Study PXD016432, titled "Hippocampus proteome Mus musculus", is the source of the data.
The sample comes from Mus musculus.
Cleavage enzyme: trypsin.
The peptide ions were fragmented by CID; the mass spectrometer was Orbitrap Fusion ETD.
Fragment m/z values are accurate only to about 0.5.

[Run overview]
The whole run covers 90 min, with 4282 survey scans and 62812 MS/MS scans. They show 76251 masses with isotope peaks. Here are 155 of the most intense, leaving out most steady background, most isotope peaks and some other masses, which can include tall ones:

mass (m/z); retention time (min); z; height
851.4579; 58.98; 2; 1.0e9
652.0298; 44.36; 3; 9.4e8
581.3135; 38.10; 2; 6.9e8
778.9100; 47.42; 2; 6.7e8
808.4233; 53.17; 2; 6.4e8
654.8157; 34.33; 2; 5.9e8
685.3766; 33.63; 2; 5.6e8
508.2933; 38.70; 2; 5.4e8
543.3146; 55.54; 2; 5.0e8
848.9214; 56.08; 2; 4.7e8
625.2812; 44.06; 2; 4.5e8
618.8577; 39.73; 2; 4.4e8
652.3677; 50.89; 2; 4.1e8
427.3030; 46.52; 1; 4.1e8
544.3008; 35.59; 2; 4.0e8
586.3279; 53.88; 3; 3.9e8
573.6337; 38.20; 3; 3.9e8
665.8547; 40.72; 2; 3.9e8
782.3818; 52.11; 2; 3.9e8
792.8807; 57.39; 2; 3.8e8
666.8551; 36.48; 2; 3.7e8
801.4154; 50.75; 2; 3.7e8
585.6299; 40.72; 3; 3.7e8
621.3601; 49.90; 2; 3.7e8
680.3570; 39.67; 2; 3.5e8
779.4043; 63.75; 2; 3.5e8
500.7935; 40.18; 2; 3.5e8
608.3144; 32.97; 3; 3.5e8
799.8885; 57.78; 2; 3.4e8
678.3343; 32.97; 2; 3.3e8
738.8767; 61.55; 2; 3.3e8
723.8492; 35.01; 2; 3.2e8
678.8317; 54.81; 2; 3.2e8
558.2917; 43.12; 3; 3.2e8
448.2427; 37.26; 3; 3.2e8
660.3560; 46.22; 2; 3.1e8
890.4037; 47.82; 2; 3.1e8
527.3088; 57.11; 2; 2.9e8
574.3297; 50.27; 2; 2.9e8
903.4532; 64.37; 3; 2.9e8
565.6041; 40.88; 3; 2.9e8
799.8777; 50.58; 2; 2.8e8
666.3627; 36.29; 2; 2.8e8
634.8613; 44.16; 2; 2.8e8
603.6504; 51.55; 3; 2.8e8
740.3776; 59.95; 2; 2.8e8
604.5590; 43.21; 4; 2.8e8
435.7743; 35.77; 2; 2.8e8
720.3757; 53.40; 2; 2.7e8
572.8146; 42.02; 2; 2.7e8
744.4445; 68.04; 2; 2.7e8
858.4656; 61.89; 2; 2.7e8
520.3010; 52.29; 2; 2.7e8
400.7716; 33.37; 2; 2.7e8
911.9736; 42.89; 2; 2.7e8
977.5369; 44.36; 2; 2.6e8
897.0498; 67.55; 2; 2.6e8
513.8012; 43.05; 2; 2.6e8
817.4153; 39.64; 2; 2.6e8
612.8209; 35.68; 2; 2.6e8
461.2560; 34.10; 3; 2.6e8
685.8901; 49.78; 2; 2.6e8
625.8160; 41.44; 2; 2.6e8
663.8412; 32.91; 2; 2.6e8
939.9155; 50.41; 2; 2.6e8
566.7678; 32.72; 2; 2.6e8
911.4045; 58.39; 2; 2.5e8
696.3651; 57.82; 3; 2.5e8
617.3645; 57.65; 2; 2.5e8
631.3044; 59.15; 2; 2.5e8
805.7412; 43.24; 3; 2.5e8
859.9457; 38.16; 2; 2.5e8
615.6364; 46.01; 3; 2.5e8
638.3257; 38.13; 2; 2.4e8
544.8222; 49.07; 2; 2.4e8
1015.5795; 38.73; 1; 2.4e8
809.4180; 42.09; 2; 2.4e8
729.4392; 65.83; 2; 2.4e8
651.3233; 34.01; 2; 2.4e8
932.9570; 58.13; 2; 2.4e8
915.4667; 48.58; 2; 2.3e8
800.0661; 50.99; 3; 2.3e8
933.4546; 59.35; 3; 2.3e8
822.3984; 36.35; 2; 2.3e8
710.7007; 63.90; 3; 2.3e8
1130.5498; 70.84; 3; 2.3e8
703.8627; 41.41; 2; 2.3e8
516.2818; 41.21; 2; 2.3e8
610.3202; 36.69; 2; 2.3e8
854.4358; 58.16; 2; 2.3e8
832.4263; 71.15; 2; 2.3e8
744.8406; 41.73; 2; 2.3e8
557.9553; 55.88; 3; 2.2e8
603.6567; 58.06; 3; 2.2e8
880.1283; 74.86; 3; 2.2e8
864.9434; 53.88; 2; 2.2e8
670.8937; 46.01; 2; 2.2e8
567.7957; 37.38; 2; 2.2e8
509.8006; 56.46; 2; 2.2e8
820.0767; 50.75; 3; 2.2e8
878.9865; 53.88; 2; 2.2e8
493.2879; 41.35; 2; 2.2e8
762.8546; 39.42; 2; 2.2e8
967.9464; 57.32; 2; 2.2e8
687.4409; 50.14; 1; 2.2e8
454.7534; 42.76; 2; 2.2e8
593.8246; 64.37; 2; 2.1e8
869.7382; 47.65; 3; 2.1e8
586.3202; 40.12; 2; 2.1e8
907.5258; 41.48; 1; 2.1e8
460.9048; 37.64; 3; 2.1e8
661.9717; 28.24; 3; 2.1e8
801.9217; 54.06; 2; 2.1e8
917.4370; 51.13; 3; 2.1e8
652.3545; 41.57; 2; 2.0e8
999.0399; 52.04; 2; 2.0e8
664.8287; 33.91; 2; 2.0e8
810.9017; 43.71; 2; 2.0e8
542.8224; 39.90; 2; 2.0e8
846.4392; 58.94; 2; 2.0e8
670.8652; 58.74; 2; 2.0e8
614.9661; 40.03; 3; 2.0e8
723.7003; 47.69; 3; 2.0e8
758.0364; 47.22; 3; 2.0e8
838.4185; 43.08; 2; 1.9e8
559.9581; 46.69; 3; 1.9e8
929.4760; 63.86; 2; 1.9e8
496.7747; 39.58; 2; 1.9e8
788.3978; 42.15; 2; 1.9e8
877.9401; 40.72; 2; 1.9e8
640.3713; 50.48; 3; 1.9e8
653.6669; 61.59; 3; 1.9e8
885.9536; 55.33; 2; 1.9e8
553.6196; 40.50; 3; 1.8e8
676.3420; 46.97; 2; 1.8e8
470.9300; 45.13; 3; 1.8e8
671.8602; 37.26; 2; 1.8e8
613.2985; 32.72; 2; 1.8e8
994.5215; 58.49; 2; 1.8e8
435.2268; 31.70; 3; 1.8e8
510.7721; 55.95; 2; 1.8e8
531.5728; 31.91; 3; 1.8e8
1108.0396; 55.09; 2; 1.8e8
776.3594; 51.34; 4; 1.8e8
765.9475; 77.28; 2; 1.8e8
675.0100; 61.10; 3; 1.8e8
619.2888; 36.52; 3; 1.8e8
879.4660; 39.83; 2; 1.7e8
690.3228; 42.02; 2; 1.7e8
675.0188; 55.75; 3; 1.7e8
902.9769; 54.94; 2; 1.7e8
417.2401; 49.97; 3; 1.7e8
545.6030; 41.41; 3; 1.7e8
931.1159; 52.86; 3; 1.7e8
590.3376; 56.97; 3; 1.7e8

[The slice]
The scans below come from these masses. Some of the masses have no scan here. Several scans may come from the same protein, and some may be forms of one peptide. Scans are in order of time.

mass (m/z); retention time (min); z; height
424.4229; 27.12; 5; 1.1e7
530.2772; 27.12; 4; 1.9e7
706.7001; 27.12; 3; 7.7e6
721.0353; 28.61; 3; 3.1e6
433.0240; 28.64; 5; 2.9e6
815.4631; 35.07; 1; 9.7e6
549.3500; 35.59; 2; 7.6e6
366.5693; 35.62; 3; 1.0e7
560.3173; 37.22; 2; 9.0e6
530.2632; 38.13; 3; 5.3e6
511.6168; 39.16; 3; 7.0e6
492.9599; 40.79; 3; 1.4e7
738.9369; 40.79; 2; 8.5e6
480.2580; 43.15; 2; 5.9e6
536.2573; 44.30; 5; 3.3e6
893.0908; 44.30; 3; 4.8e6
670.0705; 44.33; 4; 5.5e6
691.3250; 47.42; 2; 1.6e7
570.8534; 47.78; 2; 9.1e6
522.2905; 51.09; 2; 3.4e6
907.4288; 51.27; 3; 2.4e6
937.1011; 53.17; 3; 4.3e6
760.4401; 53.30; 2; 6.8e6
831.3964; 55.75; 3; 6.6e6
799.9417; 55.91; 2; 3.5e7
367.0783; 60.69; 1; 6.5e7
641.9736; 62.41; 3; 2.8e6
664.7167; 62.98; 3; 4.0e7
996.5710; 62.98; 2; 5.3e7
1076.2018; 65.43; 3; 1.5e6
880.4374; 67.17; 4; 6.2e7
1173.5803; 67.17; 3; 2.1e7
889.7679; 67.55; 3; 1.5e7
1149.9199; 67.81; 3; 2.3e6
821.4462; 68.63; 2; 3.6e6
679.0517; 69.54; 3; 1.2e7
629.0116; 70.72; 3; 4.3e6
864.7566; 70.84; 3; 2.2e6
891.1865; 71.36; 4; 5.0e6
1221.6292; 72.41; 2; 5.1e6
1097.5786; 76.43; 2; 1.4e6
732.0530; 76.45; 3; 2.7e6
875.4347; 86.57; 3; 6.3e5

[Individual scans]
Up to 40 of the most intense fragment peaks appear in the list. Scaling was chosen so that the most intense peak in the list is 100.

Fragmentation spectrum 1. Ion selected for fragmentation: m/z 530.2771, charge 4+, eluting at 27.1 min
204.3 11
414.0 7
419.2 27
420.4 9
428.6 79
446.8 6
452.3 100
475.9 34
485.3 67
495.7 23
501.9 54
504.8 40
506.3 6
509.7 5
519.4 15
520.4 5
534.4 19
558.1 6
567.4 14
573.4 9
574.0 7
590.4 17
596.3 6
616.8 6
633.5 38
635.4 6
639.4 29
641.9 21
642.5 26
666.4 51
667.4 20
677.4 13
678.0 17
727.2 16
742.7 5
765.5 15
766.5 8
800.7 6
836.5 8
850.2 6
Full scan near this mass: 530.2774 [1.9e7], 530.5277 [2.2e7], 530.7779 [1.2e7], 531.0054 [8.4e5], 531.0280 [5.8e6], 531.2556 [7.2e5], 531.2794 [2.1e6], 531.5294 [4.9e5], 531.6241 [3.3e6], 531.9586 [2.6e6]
Possible sequences: {"DRPHEGTRPVHAVFVSEGK": "firm"}
Interpreted peaks:
204.3 y2+
519.4 y5+
666.4 y6+
765.5 y7+
836.5 y8+
742.7 y14++
495.7 y14+++
616.8 y17+++
506.3 b4+
635.4 b5+
573.4 b10++
641.9 b11++
428.6 b11+++
677.4 b12++
452.3 b12+++
727.2 b13++
485.3 b13+++
800.7 b14++
534.4 b14+++
850.2 b15++
567.4 b15+++
639.4 b17+++
520.4 y5+ isotope
667.4 y6+ isotope
766.5 y7+ isotope

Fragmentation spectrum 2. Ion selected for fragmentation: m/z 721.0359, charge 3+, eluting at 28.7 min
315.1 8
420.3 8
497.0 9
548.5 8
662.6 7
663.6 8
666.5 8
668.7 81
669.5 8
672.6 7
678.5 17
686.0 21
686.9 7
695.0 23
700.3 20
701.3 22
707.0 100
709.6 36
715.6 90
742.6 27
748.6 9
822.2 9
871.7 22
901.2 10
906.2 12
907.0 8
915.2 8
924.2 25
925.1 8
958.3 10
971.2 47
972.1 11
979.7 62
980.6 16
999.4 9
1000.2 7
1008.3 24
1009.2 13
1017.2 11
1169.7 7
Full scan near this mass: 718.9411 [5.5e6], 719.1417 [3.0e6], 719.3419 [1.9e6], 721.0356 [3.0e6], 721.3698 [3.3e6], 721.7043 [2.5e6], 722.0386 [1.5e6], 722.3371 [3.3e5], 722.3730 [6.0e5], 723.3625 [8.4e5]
Compared with scan 1, this peptide measures about 43.01 Da heavier. Shared peaks include that scan's y6+ and y14++. Moved by the same mass, divided by the ion's charge: scan 1's b5+ to 678.5, b13++ to 748.6, b14++ to 822.2, b14+++ to 548.5, b15++ to 871.7.
Possible sequences: {"(carb)-DRPHEGTRPVHAVFVSEGK": "good"}
Interpreted peaks:
420.3 y4+
666.5 y6+
1169.7 y11+
742.6 y14++
924.2 y17++
668.7 y18+++
678.5 b5+
497.0 b8++
748.6 b13++
822.2 b14++
548.5 b14+++
871.7 b15++
979.7 b17++
1008.3 b18++
672.6 b18+++
906.2 b16-H2O++

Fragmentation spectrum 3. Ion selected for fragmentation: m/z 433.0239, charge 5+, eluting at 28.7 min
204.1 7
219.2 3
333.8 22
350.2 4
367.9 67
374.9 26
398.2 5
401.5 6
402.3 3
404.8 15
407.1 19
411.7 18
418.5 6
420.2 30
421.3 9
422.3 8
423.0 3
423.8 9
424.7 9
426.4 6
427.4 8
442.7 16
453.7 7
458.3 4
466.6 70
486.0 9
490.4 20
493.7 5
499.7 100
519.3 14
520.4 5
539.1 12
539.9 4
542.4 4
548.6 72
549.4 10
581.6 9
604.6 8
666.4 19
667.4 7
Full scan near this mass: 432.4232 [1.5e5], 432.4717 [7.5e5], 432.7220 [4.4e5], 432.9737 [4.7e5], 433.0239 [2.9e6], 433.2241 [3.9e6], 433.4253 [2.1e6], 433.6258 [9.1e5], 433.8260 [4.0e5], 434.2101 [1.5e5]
The same neutral mass as scan 2, in a different charge state and at about the same time. The peaks in common include that scan's b14+++, y4+ and y6+.
Possible sequences: {"(carb)-DRPHEGTRPVHAVFVSEGK": "fair"}
Interpreted peaks:
204.1 y2+
420.2 y4+
519.3 y5+
666.4 y6+
333.8 y6++
466.6 b12+++
499.7 b13+++
548.6 b14+++
581.6 b15+++
442.7 b11+++ or y12+++
421.3 y4+ isotope
520.4 y5+ isotope
667.4 y6+ isotope

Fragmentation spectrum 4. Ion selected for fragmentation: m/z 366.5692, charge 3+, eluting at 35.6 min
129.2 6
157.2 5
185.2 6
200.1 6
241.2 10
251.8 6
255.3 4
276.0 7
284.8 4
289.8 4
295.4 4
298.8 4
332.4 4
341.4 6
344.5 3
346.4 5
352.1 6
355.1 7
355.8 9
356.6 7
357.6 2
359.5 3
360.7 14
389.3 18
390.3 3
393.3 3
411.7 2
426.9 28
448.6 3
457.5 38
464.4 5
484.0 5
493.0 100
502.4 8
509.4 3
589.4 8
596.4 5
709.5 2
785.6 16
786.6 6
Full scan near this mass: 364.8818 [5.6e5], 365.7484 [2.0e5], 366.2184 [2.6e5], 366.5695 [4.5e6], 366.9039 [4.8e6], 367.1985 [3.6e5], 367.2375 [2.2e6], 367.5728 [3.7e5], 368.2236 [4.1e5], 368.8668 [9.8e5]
Possible sequences: {"IAKPVSLLEK": "firm"}
Interpreted peaks:
389.3 y3+
502.4 y4+
251.8 y4++
589.4 y5+
785.6 y7+
457.5 y8++
493.0 y9++
185.2 b2+
509.4 b5+
255.3 b5++
596.4 b6+
298.8 b6++
709.5 b7+
129.2 y1-H2O+
360.7 parent-H2O+++
390.3 y3+ isotope
786.6 y7+ isotope

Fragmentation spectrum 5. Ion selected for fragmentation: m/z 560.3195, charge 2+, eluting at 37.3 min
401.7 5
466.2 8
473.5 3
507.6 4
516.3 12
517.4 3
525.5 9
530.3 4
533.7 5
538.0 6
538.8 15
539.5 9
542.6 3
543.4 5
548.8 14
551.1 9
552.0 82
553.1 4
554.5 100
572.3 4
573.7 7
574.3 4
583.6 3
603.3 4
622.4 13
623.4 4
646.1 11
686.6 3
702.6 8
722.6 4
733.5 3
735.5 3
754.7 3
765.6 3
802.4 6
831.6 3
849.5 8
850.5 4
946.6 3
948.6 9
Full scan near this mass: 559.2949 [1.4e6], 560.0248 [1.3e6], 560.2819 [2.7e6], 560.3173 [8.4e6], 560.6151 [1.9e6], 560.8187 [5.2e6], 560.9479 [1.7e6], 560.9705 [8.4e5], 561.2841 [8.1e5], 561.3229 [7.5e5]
Possible sequences: {"(carb)-KVNLGVGAYR": "good"}
Interpreted peaks:
466.2 y4+
622.4 y6+
735.5 y7+
849.5 y8+
948.6 y9+
765.6 b8-NH3+
623.4 y6+ isotope
850.5 y8+ isotope

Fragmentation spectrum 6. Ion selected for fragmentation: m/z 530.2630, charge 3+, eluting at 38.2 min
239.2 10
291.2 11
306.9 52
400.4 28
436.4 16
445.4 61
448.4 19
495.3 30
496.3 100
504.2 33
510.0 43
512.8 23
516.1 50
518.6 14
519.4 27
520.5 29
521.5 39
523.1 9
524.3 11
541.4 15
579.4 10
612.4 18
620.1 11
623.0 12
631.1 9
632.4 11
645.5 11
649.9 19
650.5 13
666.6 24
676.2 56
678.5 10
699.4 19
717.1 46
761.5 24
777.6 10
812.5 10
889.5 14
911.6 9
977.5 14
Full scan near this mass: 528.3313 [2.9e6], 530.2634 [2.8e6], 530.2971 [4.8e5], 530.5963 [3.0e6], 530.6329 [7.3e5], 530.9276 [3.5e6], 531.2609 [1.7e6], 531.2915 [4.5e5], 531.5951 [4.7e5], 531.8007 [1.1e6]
Possible sequences: {"(carb)-LTADFRDDPDPRK": "speculative"}
Interpreted peaks:
400.4 y3+
612.4 y5+
306.9 y5++
631.1 y10++
666.6 y11++
717.1 y12++
977.5 b8+

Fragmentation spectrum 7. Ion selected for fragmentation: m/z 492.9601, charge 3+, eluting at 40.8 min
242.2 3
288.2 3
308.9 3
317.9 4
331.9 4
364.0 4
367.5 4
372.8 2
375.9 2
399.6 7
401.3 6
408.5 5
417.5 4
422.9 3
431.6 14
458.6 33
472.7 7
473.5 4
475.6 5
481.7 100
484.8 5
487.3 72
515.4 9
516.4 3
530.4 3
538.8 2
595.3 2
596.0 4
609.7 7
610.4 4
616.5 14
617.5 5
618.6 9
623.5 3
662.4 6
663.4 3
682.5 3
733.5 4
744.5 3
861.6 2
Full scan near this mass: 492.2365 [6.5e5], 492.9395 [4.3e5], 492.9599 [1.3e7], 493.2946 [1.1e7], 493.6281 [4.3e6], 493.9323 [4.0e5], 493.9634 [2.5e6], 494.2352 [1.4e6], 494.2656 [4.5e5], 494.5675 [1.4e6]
Possible sequences: {"LQAHLVAQTNLLR": "firm"}
Interpreted peaks:
288.2 y2+
401.3 y3+
515.4 y4+
616.5 y5+
744.5 y6+
372.8 y6++
618.6 y11++
682.5 y12++
242.2 b2+
662.4 b6+
331.9 b6++
733.5 b7+
367.5 b7++
861.6 b8+
431.6 b8++
481.7 b9++
538.8 b10++
487.3 parent-H2O+++
516.4 y4+ isotope
617.5 y5+ isotope
663.4 b6+ isotope

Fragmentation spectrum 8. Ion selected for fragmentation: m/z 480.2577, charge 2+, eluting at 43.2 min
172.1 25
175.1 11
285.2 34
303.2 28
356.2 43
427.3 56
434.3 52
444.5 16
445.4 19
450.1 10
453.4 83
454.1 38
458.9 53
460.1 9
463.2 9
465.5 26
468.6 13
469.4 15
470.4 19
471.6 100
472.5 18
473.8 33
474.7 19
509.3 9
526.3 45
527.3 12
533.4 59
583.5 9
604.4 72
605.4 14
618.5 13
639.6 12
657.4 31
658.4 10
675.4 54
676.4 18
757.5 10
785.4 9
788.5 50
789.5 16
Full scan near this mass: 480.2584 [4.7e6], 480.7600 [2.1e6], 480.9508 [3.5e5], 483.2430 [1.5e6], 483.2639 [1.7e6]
Possible sequences: {"(carb)-QIAAVMQR": "good"}
Interpreted peaks:
175.1 y1+
303.2 y2+
434.3 y3+
533.4 y4+
604.4 y5+
675.4 y6+
788.5 y7+
172.1 b1+
285.2 b2+
356.2 b3+
427.3 b4+
526.3 b5+
657.4 b6+
785.4 b7+
509.3 b5-NH3+
471.6 parent-H2O++
527.3 b5+ isotope
605.4 y5+ isotope
676.4 y6+ isotope
789.5 y7+ isotope

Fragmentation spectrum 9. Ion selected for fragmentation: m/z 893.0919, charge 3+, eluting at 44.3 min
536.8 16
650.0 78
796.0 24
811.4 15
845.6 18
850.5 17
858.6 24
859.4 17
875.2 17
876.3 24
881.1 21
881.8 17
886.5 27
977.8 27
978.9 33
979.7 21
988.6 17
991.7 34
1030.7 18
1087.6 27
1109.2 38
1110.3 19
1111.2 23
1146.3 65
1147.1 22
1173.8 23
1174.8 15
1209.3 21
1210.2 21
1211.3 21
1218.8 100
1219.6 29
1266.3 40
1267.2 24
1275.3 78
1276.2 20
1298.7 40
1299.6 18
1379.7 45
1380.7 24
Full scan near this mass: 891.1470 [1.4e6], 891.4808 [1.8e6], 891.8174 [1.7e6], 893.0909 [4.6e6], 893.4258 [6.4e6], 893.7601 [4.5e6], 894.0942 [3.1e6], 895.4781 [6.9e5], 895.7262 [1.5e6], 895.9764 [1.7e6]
Possible sequences: {"KLSEC(cam)LQEVYEPEWPGRDEANK": "firm"}
Interpreted peaks:
886.5 y8+
536.8 y9++
1298.7 y11+
650.0 y11++
796.0 y13++
845.6 y14++
1030.7 y17++
1218.8 y20++
1275.3 y21++
988.6 b8+
1087.6 b9+
1379.7 b11+
1109.2 b18++
1173.8 b19++
1209.3 b20++
1266.3 b21++
1299.6 y11+ isotope
1380.7 b11+ isotope

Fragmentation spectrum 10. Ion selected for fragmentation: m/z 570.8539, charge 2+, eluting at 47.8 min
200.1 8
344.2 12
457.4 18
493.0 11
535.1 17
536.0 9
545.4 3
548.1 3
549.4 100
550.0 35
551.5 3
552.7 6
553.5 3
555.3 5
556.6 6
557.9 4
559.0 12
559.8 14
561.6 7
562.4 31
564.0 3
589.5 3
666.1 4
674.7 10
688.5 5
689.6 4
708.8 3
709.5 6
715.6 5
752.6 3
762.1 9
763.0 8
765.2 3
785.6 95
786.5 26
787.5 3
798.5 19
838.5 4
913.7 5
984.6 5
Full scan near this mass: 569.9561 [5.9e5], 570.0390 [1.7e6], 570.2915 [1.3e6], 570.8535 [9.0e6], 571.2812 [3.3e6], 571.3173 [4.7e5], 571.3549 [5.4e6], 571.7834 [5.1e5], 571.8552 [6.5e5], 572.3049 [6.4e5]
Against scan 4, the neutral mass is about 43.01 Da heavier. Shared peaks include scan 4's y5+, y7+, y8++ and y9++. Shifted by that mass: scan 4's b7+ to 752.6.
Possible sequences: {"(carb)-IAKPVSLLEK": "good"}
Interpreted peaks:
589.5 y5+
688.5 y6+
785.6 y7+
913.7 y8+
457.4 y8++
984.6 y9+
493.0 y9++
752.6 b7+
200.1 a2+
786.5 y7+ isotope

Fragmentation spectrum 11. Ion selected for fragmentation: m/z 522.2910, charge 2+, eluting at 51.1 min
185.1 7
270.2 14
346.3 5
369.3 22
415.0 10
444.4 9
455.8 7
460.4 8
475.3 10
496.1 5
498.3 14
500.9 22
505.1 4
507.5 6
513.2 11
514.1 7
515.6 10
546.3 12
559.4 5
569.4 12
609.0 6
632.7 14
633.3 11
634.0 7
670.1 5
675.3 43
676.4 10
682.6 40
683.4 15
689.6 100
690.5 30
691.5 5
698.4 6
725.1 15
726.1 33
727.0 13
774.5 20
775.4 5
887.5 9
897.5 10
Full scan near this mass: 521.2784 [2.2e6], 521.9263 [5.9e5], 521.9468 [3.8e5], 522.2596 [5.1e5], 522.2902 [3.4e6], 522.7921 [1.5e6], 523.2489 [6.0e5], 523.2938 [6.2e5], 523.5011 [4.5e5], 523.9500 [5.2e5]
Possible sequences: {"(carb)-LLVEAEQAK": "good"}
Interpreted peaks:
346.3 y3+
475.3 y4+
546.3 y5+
675.3 y6+
774.5 y7+
887.5 y8+
444.4 y8++
270.2 b2+
369.3 b3+
498.3 b4+
569.4 b5+
698.4 b6+
897.5 b8+
513.2 parent-H2O++
676.4 y6+ isotope
775.4 y7+ isotope

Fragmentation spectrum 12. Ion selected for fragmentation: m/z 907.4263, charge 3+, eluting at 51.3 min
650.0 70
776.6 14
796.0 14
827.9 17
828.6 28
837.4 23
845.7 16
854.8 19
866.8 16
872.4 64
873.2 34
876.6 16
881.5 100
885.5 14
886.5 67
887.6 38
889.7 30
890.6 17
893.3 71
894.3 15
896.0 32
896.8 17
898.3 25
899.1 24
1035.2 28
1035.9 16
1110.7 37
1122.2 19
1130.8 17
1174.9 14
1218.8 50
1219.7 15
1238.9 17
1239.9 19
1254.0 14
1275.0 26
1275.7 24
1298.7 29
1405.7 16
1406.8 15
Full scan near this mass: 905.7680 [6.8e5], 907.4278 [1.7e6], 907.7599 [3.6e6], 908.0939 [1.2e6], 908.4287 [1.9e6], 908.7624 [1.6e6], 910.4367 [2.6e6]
Possible sequences: {"(carb)-KLSEC(cam)LQEVYEPEWPGRDEANK": "speculative", "K(carb)LSEC(cam)LQEVYEPEWPGRDEANK": "speculative"}
Interpreted peaks (top candidate):
886.5 y8+
1298.7 y11+
650.0 y11++
796.0 y13++
845.7 y14++
1110.7 y18++
1174.9 y19++
1218.8 y20++
1275.0 y21++
1130.8 b18++
885.5 b7-NH3+
887.6 y8+ isotope

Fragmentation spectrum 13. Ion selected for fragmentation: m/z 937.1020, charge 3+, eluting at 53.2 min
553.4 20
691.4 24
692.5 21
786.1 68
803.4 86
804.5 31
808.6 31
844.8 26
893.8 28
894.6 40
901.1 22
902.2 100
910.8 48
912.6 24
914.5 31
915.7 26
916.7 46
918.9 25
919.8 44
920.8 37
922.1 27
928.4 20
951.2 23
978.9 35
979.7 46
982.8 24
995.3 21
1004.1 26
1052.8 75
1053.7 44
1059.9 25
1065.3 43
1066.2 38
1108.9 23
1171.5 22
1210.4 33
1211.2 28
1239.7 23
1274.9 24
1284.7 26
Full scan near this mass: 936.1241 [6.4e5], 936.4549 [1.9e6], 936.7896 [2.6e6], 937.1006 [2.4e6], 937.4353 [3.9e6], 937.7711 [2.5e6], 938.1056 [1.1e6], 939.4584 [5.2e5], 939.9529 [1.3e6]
Possible sequences: {"(carb)-AYHEQLSVAEITNAC(cam)FEPANQM(ox)VK": "speculative"}
Interpreted peaks:
803.4 y7+
1239.7 y10+
919.8 y16++
844.8 y22+++
1171.5 b10+
1284.7 b11+
786.1 b14++
1052.8 b18++
1004.1 b17++ or y18-H2O++
804.5 y7+ isotope

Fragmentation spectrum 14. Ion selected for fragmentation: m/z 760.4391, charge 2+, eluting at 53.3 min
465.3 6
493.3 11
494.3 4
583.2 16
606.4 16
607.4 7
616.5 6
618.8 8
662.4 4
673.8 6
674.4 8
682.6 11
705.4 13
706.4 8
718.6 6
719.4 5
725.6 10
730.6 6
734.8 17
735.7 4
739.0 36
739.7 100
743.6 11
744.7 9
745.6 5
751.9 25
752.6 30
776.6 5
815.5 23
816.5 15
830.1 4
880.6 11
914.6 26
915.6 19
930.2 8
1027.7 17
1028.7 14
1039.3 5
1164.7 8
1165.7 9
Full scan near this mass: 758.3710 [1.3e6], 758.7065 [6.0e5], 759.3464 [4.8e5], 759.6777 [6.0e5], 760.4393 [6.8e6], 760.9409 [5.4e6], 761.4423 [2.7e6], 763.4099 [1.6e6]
Against scan 7, the neutral mass is about 43.01 Da heavier. Shared peaks include that scan's y5+, y11++ and y12++. Moved by the same mass: scan 7's b6+ to 705.4, b7+ to 776.6.
Possible sequences: {"(carb)-LQAHLVAQTNLLR": "good"}
Interpreted peaks:
616.5 y5+
815.5 y7+
914.6 y8+
1027.7 y9+
1164.7 y10+
583.2 y10++
618.8 y11++
682.6 y12++
493.3 b4+
606.4 b5+
705.4 b6+
776.6 b7+
465.3 a4+
494.3 b4+ isotope
607.4 b5+ isotope
816.5 y7+ isotope
915.6 y8+ isotope

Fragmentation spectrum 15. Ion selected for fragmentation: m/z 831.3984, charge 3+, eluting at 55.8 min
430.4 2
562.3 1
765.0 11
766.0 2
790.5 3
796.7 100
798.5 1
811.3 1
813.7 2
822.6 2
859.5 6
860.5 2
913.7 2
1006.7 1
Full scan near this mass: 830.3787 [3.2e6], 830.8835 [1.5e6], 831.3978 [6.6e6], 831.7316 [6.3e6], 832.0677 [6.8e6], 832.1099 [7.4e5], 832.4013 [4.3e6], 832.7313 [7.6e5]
Possible sequences: {"(cam)-VFEEMNVDLQEELPSLWNSR": "speculative", "VFEEM(cam)NVDLQEELPSLWNSR": "speculative"}
Interpreted peaks (top candidate):
859.5 y7+
430.4 y7++
790.5 b6-NH3+
860.5 y7+ isotope

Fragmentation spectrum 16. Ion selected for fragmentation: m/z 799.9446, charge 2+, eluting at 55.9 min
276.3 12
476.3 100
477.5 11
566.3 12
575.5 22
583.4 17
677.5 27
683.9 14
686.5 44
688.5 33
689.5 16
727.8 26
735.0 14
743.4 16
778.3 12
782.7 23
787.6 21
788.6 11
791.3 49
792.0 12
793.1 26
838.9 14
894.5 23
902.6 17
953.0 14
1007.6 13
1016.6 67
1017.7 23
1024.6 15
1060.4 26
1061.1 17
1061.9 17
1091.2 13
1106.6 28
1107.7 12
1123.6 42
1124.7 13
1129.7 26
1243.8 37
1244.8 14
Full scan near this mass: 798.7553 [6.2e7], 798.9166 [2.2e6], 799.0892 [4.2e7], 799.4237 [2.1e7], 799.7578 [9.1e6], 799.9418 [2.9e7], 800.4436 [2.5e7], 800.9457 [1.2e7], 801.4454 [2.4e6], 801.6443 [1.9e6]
Possible sequences: {"LNQNLNDVLVSLEK": "firm"}
Interpreted peaks:
276.3 y2+
476.3 y4+
575.5 y5+
688.5 y6+
787.6 y7+
902.6 y8+
1016.6 y9+
1129.7 y10+
1243.8 y11+
686.5 y12++
583.4 b5+
1024.6 b9+
1123.6 b10+
677.5 y12-H2O++
566.3 b5-NH3+
894.5 b8-NH3+
1007.6 b9-NH3+
1106.6 b10-NH3+
791.3 parent-H2O++
477.5 y4+ isotope
689.5 y6+ isotope
788.6 y7+ isotope
1017.7 y9+ isotope
1107.7 b10-NH3+ isotope
1124.7 b10+ isotope
1244.8 y11+ isotope

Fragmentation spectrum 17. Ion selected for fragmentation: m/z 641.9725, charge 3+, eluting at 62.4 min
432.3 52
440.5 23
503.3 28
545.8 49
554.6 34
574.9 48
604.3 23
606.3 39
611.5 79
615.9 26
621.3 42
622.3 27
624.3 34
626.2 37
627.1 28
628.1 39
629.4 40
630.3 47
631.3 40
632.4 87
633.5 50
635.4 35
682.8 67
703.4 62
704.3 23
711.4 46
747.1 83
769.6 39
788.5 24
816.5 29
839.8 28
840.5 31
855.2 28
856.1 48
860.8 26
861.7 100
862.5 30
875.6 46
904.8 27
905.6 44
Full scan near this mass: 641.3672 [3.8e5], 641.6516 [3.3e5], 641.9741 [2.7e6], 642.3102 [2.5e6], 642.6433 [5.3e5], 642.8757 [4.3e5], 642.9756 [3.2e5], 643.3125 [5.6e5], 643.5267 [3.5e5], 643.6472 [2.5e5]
Possible sequences: {"(carb)-AVC(cam)M(ox)LSNTTAIAEAWAR": "fair"}
Interpreted peaks:
432.3 y3+
503.3 y4+
632.4 y5+
703.4 y6+
816.5 y7+
856.1 y15++
905.6 y16++
611.5 b11++
711.4 b13++
747.1 b14++
839.8 b15++
875.6 b16++
545.8 y10++ or b10-H2O++
704.3 y6+ isotope

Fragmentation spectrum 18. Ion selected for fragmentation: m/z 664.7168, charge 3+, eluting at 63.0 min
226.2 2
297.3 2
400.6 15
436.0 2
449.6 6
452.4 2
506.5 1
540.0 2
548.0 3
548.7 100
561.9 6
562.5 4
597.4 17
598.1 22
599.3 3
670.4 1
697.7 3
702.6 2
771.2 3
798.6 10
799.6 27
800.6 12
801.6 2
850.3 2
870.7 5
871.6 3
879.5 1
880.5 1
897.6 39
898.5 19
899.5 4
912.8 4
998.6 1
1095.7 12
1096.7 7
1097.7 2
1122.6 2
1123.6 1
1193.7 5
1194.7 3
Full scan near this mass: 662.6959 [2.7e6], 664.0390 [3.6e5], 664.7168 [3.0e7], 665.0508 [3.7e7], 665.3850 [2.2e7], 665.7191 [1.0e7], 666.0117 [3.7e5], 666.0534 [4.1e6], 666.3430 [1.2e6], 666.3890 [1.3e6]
Possible sequences: {"APPSVFAQVPQAPPVLVFK": "firm"}
Interpreted peaks:
799.6 y7+
400.6 y7++
870.7 y8+
436.0 y8++
998.6 y9+
1095.7 y10+
548.7 y10++
598.1 y11++
697.7 y13++
771.2 y14++
912.8 y17++
452.4 b5+
670.4 b7+
798.6 b8+
897.6 b9+
449.6 b9++
1122.6 b11+
561.9 b11++
1193.7 b12+
597.4 b12++
850.3 b17++
871.6 y8+ isotope
898.5 b9+ isotope
1096.7 y10+ isotope
1123.6 b11+ isotope

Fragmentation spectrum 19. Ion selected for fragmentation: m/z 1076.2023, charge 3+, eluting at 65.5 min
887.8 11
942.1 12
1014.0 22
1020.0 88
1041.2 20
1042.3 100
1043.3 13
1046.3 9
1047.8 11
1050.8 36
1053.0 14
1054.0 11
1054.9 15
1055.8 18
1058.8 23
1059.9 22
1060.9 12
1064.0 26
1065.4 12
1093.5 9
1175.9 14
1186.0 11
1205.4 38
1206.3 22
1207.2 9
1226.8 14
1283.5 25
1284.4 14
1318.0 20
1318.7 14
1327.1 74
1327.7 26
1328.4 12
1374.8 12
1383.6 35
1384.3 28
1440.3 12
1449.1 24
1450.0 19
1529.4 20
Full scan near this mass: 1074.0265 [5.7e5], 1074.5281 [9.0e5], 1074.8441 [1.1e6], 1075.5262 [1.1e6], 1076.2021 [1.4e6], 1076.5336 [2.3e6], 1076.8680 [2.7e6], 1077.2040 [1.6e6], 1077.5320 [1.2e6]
Possible sequences: {"AVC(cam)MLSNTTAIAEAWARLDHKFDLMYAK": "tentative"}
Interpreted peaks:
1175.9 y20++
1283.5 y22++
1327.1 y23++
1383.6 y24++
1449.1 y25++
1020.0 y26+++

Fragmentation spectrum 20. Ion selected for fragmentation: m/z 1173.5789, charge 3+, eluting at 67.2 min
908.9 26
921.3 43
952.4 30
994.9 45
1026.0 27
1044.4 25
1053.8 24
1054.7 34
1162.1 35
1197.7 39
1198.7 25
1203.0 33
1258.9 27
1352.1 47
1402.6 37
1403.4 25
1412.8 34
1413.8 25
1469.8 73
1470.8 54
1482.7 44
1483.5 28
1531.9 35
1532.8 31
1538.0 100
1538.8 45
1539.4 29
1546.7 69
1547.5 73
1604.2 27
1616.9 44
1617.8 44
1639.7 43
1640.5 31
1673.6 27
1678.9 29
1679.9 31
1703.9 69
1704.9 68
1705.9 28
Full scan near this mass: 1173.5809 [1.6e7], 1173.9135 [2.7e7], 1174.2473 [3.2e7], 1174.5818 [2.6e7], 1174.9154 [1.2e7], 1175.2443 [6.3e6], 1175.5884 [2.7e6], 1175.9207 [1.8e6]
Possible sequences: {"KLADQC(cam)TGLQGFLVFHSFGGGTGSGFTSLLMER": "firm"}
Interpreted peaks:
1197.7 y11+
1412.8 y14+
1469.8 y15+
1616.9 y16+
1703.9 y17+
921.3 y18++
994.9 y19++
1044.4 y20++
1203.0 y23++
1352.1 y26++
1402.6 y27++
1482.7 y28++
1546.7 y29++
1604.2 y30++
1639.7 y31++
1531.9 b14+
1678.9 b15+
908.9 b16++
952.4 b17++
1053.8 y9+ or b19++
1198.7 y11+ isotope
1413.8 y14+ isotope
1470.8 y15+ isotope
1532.8 b14+ isotope
1617.8 y16+ isotope
1679.9 b15+ isotope
1704.9 y17+ isotope

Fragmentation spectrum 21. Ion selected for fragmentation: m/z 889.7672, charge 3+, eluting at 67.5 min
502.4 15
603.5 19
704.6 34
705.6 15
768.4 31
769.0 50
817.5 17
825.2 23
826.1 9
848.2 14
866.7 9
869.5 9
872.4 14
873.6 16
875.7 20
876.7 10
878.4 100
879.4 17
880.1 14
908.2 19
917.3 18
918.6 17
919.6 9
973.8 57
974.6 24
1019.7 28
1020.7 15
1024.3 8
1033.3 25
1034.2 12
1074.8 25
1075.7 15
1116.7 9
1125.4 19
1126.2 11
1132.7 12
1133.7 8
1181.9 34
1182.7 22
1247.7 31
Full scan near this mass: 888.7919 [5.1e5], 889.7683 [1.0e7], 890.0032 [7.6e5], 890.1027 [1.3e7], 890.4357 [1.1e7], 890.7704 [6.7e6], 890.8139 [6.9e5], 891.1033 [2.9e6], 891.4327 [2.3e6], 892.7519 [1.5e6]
Possible sequences: {"(carb)-TFHETLNC(cam)C(cam)GSNALTTLTTTILR": "speculative"}
Interpreted peaks:
502.4 y4+
603.5 y5+
704.6 y6+
817.5 y7+
918.6 y8+
1019.7 y9+
1132.7 y10+
768.4 b13++
825.2 b14++
875.7 b15++
1033.3 b18++
869.5 b7-NH3+
705.6 y6+ isotope
919.6 y8+ isotope
1020.7 y9+ isotope
1133.7 y10+ isotope

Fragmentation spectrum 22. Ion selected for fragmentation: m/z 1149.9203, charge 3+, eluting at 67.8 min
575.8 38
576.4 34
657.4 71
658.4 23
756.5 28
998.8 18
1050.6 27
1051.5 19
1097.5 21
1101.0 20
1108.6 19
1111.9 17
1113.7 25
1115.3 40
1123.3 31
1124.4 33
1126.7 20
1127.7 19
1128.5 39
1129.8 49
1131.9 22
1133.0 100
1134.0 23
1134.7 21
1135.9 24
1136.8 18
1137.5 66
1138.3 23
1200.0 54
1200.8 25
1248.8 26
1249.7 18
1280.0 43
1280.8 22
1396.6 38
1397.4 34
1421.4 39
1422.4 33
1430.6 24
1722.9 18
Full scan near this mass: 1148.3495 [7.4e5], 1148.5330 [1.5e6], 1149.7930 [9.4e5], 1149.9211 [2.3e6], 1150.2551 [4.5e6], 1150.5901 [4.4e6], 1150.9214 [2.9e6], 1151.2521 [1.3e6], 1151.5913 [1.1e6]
Possible sequences: {"TIQFVDWC(cam)PTGFK(carb)VGINYQPPTVVPGGDLAK": "speculative", "(carb)-TIQFVDWC(cam)PTGFKVGINYQPPTVVPGGDLAK": "speculative"}
Interpreted peaks (top candidate):
657.4 y7+
756.5 y8+
998.8 y19++
1101.0 y21++
1200.0 y23++
1280.0 y24++
1430.6 y26++
1050.6 b8+
1248.8 b10+
1722.9 b14+
1396.6 b24++
658.4 y7+ isotope
1051.5 b8+ isotope
1249.7 b10+ isotope

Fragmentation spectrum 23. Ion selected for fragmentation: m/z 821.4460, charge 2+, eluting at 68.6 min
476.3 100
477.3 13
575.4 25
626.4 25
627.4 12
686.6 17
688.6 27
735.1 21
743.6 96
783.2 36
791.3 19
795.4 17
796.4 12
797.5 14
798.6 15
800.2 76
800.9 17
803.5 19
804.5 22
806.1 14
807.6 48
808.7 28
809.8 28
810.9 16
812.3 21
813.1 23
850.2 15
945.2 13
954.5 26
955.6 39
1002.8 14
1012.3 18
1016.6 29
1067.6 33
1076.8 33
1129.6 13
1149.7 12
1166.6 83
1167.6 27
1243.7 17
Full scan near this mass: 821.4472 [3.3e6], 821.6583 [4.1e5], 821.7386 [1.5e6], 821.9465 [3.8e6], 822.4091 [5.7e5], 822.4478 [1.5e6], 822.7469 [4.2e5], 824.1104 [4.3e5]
Compared with scan 16, the neutral mass is about 43.00 Da heavier. The peaks in common include scan 16's y4+, y5+, y6+, y9+, y10+, y11+ and y12++. Shifted by that mass: that scan's b5+ to 626.4, b9+ to 1067.6, b10+ to 1166.6.
Possible sequences: {"(carb)-LNQNLNDVLVSLEK": "good"}
Interpreted peaks:
476.3 y4+
575.4 y5+
688.6 y6+
1016.6 y9+
1129.6 y10+
1243.7 y11+
686.6 y12++
743.6 y13++
626.4 b5+
954.5 b8+
1067.6 b9+
1166.6 b10+
1149.7 b10-NH3+
477.3 y4+ isotope
627.4 b5+ isotope
1167.6 b10+ isotope

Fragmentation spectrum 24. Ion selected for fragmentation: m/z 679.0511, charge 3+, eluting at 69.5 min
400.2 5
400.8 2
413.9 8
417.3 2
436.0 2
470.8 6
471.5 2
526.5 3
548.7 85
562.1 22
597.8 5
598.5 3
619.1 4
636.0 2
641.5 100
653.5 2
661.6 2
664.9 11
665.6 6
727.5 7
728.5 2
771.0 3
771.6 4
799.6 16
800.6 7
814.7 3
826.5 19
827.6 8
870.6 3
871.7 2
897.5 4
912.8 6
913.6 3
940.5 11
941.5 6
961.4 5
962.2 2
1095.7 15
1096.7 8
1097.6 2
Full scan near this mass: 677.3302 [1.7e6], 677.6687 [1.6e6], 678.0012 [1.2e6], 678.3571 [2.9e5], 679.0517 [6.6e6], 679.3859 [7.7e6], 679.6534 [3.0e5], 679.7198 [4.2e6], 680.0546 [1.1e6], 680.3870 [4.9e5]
Possible sequences: {"(carb)-APPSVFAQVPQAPPVLVFK": "speculative"}
Interpreted peaks:
799.6 y7+
870.6 y8+
1095.7 y10+
548.7 y10++
771.0 y14++
912.8 y17++
961.4 y18++
940.5 b9+
470.8 b9++
619.1 b12++
800.6 y7+ isotope
871.7 y8+ isotope
941.5 b9+ isotope
1096.7 y10+ isotope

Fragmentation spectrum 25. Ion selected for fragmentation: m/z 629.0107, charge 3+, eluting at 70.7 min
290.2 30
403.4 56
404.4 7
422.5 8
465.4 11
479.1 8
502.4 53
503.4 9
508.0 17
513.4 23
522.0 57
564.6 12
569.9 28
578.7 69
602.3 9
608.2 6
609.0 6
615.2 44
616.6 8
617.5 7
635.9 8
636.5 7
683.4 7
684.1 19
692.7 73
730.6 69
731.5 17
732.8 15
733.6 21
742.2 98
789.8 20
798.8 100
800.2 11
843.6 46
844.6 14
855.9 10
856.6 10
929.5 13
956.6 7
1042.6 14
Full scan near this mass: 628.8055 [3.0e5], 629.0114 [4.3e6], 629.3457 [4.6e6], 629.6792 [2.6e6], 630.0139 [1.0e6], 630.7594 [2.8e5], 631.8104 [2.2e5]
Possible sequences: {"GHYTIGK(carb)EIIDLVLDR": "fair", "(carb)-GHYTIGKEIIDLVLDR": "speculative"}
Interpreted peaks (top candidate):
290.2 y2+
403.4 y3+
502.4 y4+
615.2 y5+
730.6 y6+
843.6 y7+
422.5 y7++
956.6 y8+
479.1 y8++
564.6 y14+++
800.2 b7+
929.5 b8+
465.4 b8++
1042.6 b9+
522.0 b9++
578.7 b10++
635.9 b11++
692.7 b12++
742.2 b13++
798.8 b14++
855.9 b15++
683.4 b12-H2O++
789.8 b14-H2O++
404.4 y3+ isotope
503.4 y4+ isotope
731.5 y6+ isotope
844.6 y7+ isotope

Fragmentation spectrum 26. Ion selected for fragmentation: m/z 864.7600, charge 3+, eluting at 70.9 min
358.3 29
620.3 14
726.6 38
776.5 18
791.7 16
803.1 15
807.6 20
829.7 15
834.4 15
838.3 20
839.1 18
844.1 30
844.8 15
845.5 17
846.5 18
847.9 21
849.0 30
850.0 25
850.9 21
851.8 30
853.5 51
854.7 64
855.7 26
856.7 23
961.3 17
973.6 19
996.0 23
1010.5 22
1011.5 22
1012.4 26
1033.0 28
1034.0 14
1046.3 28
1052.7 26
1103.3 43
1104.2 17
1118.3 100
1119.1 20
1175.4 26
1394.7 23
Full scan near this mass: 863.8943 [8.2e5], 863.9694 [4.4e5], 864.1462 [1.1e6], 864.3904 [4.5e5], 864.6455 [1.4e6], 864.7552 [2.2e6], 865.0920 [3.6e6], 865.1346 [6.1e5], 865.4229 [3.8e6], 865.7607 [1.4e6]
Possible sequences: {"(carb)-TPGTWSHITEQIGMFSFTGLNPK": "speculative"}
Interpreted peaks:
358.3 y3+
776.5 y7+
1010.5 y9+
1394.7 b12+
726.6 b13++
791.7 b14++
1033.0 b18++
1118.3 b20++
1175.4 b21++
845.5 y8-H2O+
846.5 y8-NH3+
973.6 b17-H2O++
1052.7 b19-H2O++

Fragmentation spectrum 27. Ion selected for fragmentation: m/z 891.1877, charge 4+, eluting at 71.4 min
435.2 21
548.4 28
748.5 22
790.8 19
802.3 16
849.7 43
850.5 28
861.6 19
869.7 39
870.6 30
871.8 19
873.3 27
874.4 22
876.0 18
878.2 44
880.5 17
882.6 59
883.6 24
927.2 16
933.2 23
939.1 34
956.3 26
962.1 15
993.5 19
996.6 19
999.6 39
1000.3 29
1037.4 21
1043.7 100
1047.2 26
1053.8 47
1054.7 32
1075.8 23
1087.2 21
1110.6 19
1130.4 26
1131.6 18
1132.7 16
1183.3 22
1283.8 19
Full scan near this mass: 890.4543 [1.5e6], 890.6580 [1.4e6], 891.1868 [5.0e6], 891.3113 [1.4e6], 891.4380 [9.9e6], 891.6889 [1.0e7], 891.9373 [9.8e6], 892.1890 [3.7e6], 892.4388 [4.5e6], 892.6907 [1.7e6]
Possible sequences: {"(carb)-KLADQC(cam)TGLQGFLVFHSFGGGTGSGFTSLLMER": "tentative"}
Interpreted peaks:
435.2 y3+
548.4 y4+
748.5 y6+
849.7 y7+
996.6 y8+
1053.8 y9+
882.6 y25+++
861.6 b15++
1047.2 b18++
1075.8 b19++
1183.3 b22++
1283.8 b25++
939.1 b27+++
1087.2 b31+++
802.3 y23+++ or b23-H2O+++
850.5 y7+ isotope
1054.7 y9+ isotope

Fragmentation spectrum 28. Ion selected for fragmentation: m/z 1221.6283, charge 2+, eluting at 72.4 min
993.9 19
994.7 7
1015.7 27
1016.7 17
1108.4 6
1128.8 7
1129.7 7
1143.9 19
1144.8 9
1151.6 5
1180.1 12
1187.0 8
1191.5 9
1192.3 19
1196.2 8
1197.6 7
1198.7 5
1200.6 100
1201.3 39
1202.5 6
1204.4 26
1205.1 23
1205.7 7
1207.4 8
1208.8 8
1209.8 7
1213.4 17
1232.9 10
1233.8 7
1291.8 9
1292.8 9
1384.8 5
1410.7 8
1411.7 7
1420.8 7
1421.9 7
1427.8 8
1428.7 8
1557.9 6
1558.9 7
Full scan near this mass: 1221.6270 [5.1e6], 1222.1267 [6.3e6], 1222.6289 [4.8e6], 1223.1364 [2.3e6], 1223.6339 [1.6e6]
Possible sequences: {"(carb)-IANDNSLNHEYLPILGLAEFR": "speculative"}
Interpreted peaks:
1015.7 y9+
1128.8 y10+
1291.8 y11+
1420.8 y12+
1557.9 y13+
993.9 y17++
1108.4 y19++
1143.9 y20++
1151.6 b10+
1427.8 b12+
1410.7 b12-NH3+
994.7 a9+
1016.7 y9+ isotope
1292.8 y11+ isotope
1411.7 b12-NH3+ isotope
1428.7 b12+ isotope
1558.9 y13+ isotope

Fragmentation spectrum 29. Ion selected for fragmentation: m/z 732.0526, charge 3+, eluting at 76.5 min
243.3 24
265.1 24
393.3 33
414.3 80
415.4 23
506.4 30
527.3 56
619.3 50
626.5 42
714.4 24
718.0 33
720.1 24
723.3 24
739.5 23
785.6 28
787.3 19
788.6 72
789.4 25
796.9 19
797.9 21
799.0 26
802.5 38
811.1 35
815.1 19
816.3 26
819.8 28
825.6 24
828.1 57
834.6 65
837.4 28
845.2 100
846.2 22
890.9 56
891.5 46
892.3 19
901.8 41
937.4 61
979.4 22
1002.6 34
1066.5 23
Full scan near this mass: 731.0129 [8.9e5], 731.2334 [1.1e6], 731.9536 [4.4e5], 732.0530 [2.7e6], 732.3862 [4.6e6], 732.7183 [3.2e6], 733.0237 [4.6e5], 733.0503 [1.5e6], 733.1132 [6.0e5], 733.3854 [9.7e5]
Possible sequences: {"(carb)-FMALIC(cam)EASGGGAFLVLPLGK": "good"}
Interpreted peaks:
414.3 y4+
527.3 y5+
626.5 y6+
739.5 y7+
788.6 y16++
845.2 y17++
901.8 y18++
937.4 y19++
1002.6 y20++
393.3 b3+
506.4 b4+
979.4 b8+
1066.5 b9+
834.6 b16++
890.9 b17++
825.6 b16-H2O++
619.3 b5+ or b12++
415.4 y4+ isotope

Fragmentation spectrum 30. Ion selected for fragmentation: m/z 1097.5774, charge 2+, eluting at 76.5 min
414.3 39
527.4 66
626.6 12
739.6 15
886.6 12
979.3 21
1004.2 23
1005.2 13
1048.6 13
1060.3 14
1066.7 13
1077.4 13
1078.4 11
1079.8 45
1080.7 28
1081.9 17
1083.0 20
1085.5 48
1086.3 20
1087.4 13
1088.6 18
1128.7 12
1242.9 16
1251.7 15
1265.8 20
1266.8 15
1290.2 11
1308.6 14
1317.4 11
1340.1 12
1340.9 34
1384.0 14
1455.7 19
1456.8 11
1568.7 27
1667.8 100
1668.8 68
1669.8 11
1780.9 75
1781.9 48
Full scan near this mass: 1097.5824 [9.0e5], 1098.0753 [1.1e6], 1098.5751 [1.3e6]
Possible sequences: {"(carb)-FMALIC(cam)EASGGGAFLVLPLGK": "tentative"}
Interpreted peaks:
414.3 y4+
527.4 y5+
626.6 y6+
739.6 y7+
886.6 y8+
1128.7 y12+
979.3 b8+
1066.7 b9+
1308.6 b13+
1455.7 b14+
1568.7 b15+
1667.8 b16+
1780.9 b17+
1048.6 b9-H2O+
1088.6 parent-H2O++
1456.8 b14+ isotope
1668.8 b16+ isotope
1781.9 b17+ isotope

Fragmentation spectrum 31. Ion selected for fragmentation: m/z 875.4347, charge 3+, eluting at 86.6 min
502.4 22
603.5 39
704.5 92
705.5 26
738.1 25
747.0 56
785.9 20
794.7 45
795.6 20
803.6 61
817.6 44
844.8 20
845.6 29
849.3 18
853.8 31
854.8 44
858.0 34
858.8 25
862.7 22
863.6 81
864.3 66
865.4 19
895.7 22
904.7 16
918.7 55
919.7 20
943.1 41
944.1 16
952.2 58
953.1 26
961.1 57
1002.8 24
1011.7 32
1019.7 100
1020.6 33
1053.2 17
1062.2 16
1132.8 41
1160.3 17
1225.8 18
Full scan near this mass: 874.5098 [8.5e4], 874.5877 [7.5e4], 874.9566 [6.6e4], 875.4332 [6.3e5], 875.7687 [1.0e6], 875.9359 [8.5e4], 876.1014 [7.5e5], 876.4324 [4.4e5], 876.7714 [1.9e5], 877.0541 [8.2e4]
Possible sequences: {"TFHETLNC(cam)C(cam)GSNALTTLTTTILR": "good"}
Interpreted peaks:
502.4 y4+
603.5 y5+
704.5 y6+
817.6 y7+
918.7 y8+
1019.7 y9+
1132.8 y10+
747.0 b13++
803.6 b14++
853.8 b15++
904.7 b16++
961.1 b17++
1011.7 b18++
1062.2 b19++
1225.8 b22++
738.1 b13-H2O++
895.7 b16-H2O++
952.2 b17-H2O++
1053.2 b19-H2O++
1160.3 b21-H2O++
1002.8 b18-H2O++ or y9-NH3+
705.5 y6+ isotope
919.7 y8+ isotope
1020.6 y9+ isotope

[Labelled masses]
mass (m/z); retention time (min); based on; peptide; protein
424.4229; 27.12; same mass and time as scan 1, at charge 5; DRPHEGTRPVHAVFVSEGK; Coro1a
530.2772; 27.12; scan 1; DRPHEGTRPVHAVFVSEGK; Coro1a
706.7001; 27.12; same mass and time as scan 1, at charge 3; DRPHEGTRPVHAVFVSEGK; Coro1a
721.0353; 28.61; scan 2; (carb)-DRPHEGTRPVHAVFVSEGK; Coro1a
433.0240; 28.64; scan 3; (carb)-DRPHEGTRPVHAVFVSEGK (uncertain); Coro1a, if the peptide is right
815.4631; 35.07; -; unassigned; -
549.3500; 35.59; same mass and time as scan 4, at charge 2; IAKPVSLLEK; Bin1
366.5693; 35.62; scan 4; IAKPVSLLEK; Bin1
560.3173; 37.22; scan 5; (carb)-KVNLGVGAYR; Got1
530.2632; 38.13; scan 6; (carb)-LTADFRDDPDPRK (only a guess); Got1, if the peptide is right
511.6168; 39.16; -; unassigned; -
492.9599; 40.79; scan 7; LQAHLVAQTNLLR; Bin1
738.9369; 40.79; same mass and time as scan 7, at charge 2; LQAHLVAQTNLLR; Bin1
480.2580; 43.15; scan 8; (carb)-QIAAVMQR; Got1
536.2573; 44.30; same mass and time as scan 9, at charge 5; KLSEC(cam)LQEVYEPEWPGRDEANK; Bin1
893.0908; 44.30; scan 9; KLSEC(cam)LQEVYEPEWPGRDEANK; Bin1
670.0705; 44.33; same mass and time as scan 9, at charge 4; KLSEC(cam)LQEVYEPEWPGRDEANK; Bin1
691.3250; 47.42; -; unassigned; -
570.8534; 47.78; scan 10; (carb)-IAKPVSLLEK; Bin1
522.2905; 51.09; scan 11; (carb)-LLVEAEQAK; Hapln1
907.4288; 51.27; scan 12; (carb)-KLSEC(cam)LQEVYEPEWPGRDEANK (only a guess); Bin1, if the peptide is right
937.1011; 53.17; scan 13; (carb)-AYHEQLSVAEITNAC(cam)FEPANQM(ox)VK (only a guess); Tuba1a (or a close relative), if the peptide is right
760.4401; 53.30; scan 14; (carb)-LQAHLVAQTNLLR; Bin1
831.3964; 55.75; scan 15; (cam)-VFEEMNVDLQEELPSLWNSR (only a guess); Bin1, if the peptide is right
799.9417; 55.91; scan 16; LNQNLNDVLVSLEK; Bin1
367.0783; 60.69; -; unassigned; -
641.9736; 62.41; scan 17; (carb)-AVC(cam)M(ox)LSNTTAIAEAWAR (uncertain); Tuba1a (or a close relative), if the peptide is right
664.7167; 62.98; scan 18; APPSVFAQVPQAPPVLVFK; Got1
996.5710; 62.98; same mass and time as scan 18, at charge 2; APPSVFAQVPQAPPVLVFK; Got1
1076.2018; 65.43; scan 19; AVC(cam)MLSNTTAIAEAWARLDHKFDLMYAK (uncertain); Tuba1a (or a close relative), if the peptide is right
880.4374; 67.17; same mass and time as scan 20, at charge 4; KLADQC(cam)TGLQGFLVFHSFGGGTGSGFTSLLMER; Tuba1a (or a close relative)
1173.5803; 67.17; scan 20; KLADQC(cam)TGLQGFLVFHSFGGGTGSGFTSLLMER; Tuba1a (or a close relative)
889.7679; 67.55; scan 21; (carb)-TFHETLNC(cam)C(cam)GSNALTTLTTTILR (only a guess); Cd81, if the peptide is right
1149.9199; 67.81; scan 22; TIQFVDWC(cam)PTGFK(carb)VGINYQPPTVVPGGDLAK (only a guess); Tuba1a (or a close relative), if the peptide is right
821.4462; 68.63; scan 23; (carb)-LNQNLNDVLVSLEK; Bin1
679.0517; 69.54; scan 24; (carb)-APPSVFAQVPQAPPVLVFK (only a guess); Got1, if the peptide is right
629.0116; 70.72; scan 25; GHYTIGK(carb)EIIDLVLDR (site uncertain); Tuba1a (or a close relative)
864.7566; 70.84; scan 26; (carb)-TPGTWSHITEQIGMFSFTGLNPK (only a guess); Got1, if the peptide is right
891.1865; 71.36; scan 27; (carb)-KLADQC(cam)TGLQGFLVFHSFGGGTGSGFTSLLMER (only a guess); Tuba1a (or a close relative), if the peptide is right
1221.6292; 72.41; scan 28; (carb)-IANDNSLNHEYLPILGLAEFR (only a guess); Got1, if the peptide is right
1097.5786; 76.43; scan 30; (carb)-FMALIC(cam)EASGGGAFLVLPLGK (only a guess); Coro1a, if the peptide is right
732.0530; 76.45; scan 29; (carb)-FMALIC(cam)EASGGGAFLVLPLGK; Coro1a
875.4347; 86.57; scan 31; TFHETLNC(cam)C(cam)GSNALTTLTTTILR; Cd81

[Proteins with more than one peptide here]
- Scans 1, 2 and 29: 2 peptides of Coronin-1A (Coro1a, O89053). These scans cover residues 46-66 and 215-233 of its 461 residues. Scans 3 and 30 may belong here too.
- Scans 4, 7, 9, 10, 14, 16 and 23: 4 peptides of Myc box-dependent-interacting protein 1 (Bin1, O08539). These scans cover residues 81-102, 171-180, 190-202 and 259-272 of its 588 residues. Scans 12 and 15 may belong here too.
- Scans 5, 8 and 18: 3 peptides of Aspartate aminotransferase, cytoplasmic (Got1, P05201). These scans cover residues 2-20, 33-42 and 208-215 of its 413 residues. Scans 6, 24, 26 and 28 may belong here too.
- Scans 20 and 25: 2 peptides of Tubulin alpha-1A chain (Tuba1a, P68369). These scans cover residues 106-121 and 124-156 of its 451 residues. Each could also come from a close relative. Scans 13, 17, 19, 22 and 27 may belong here too.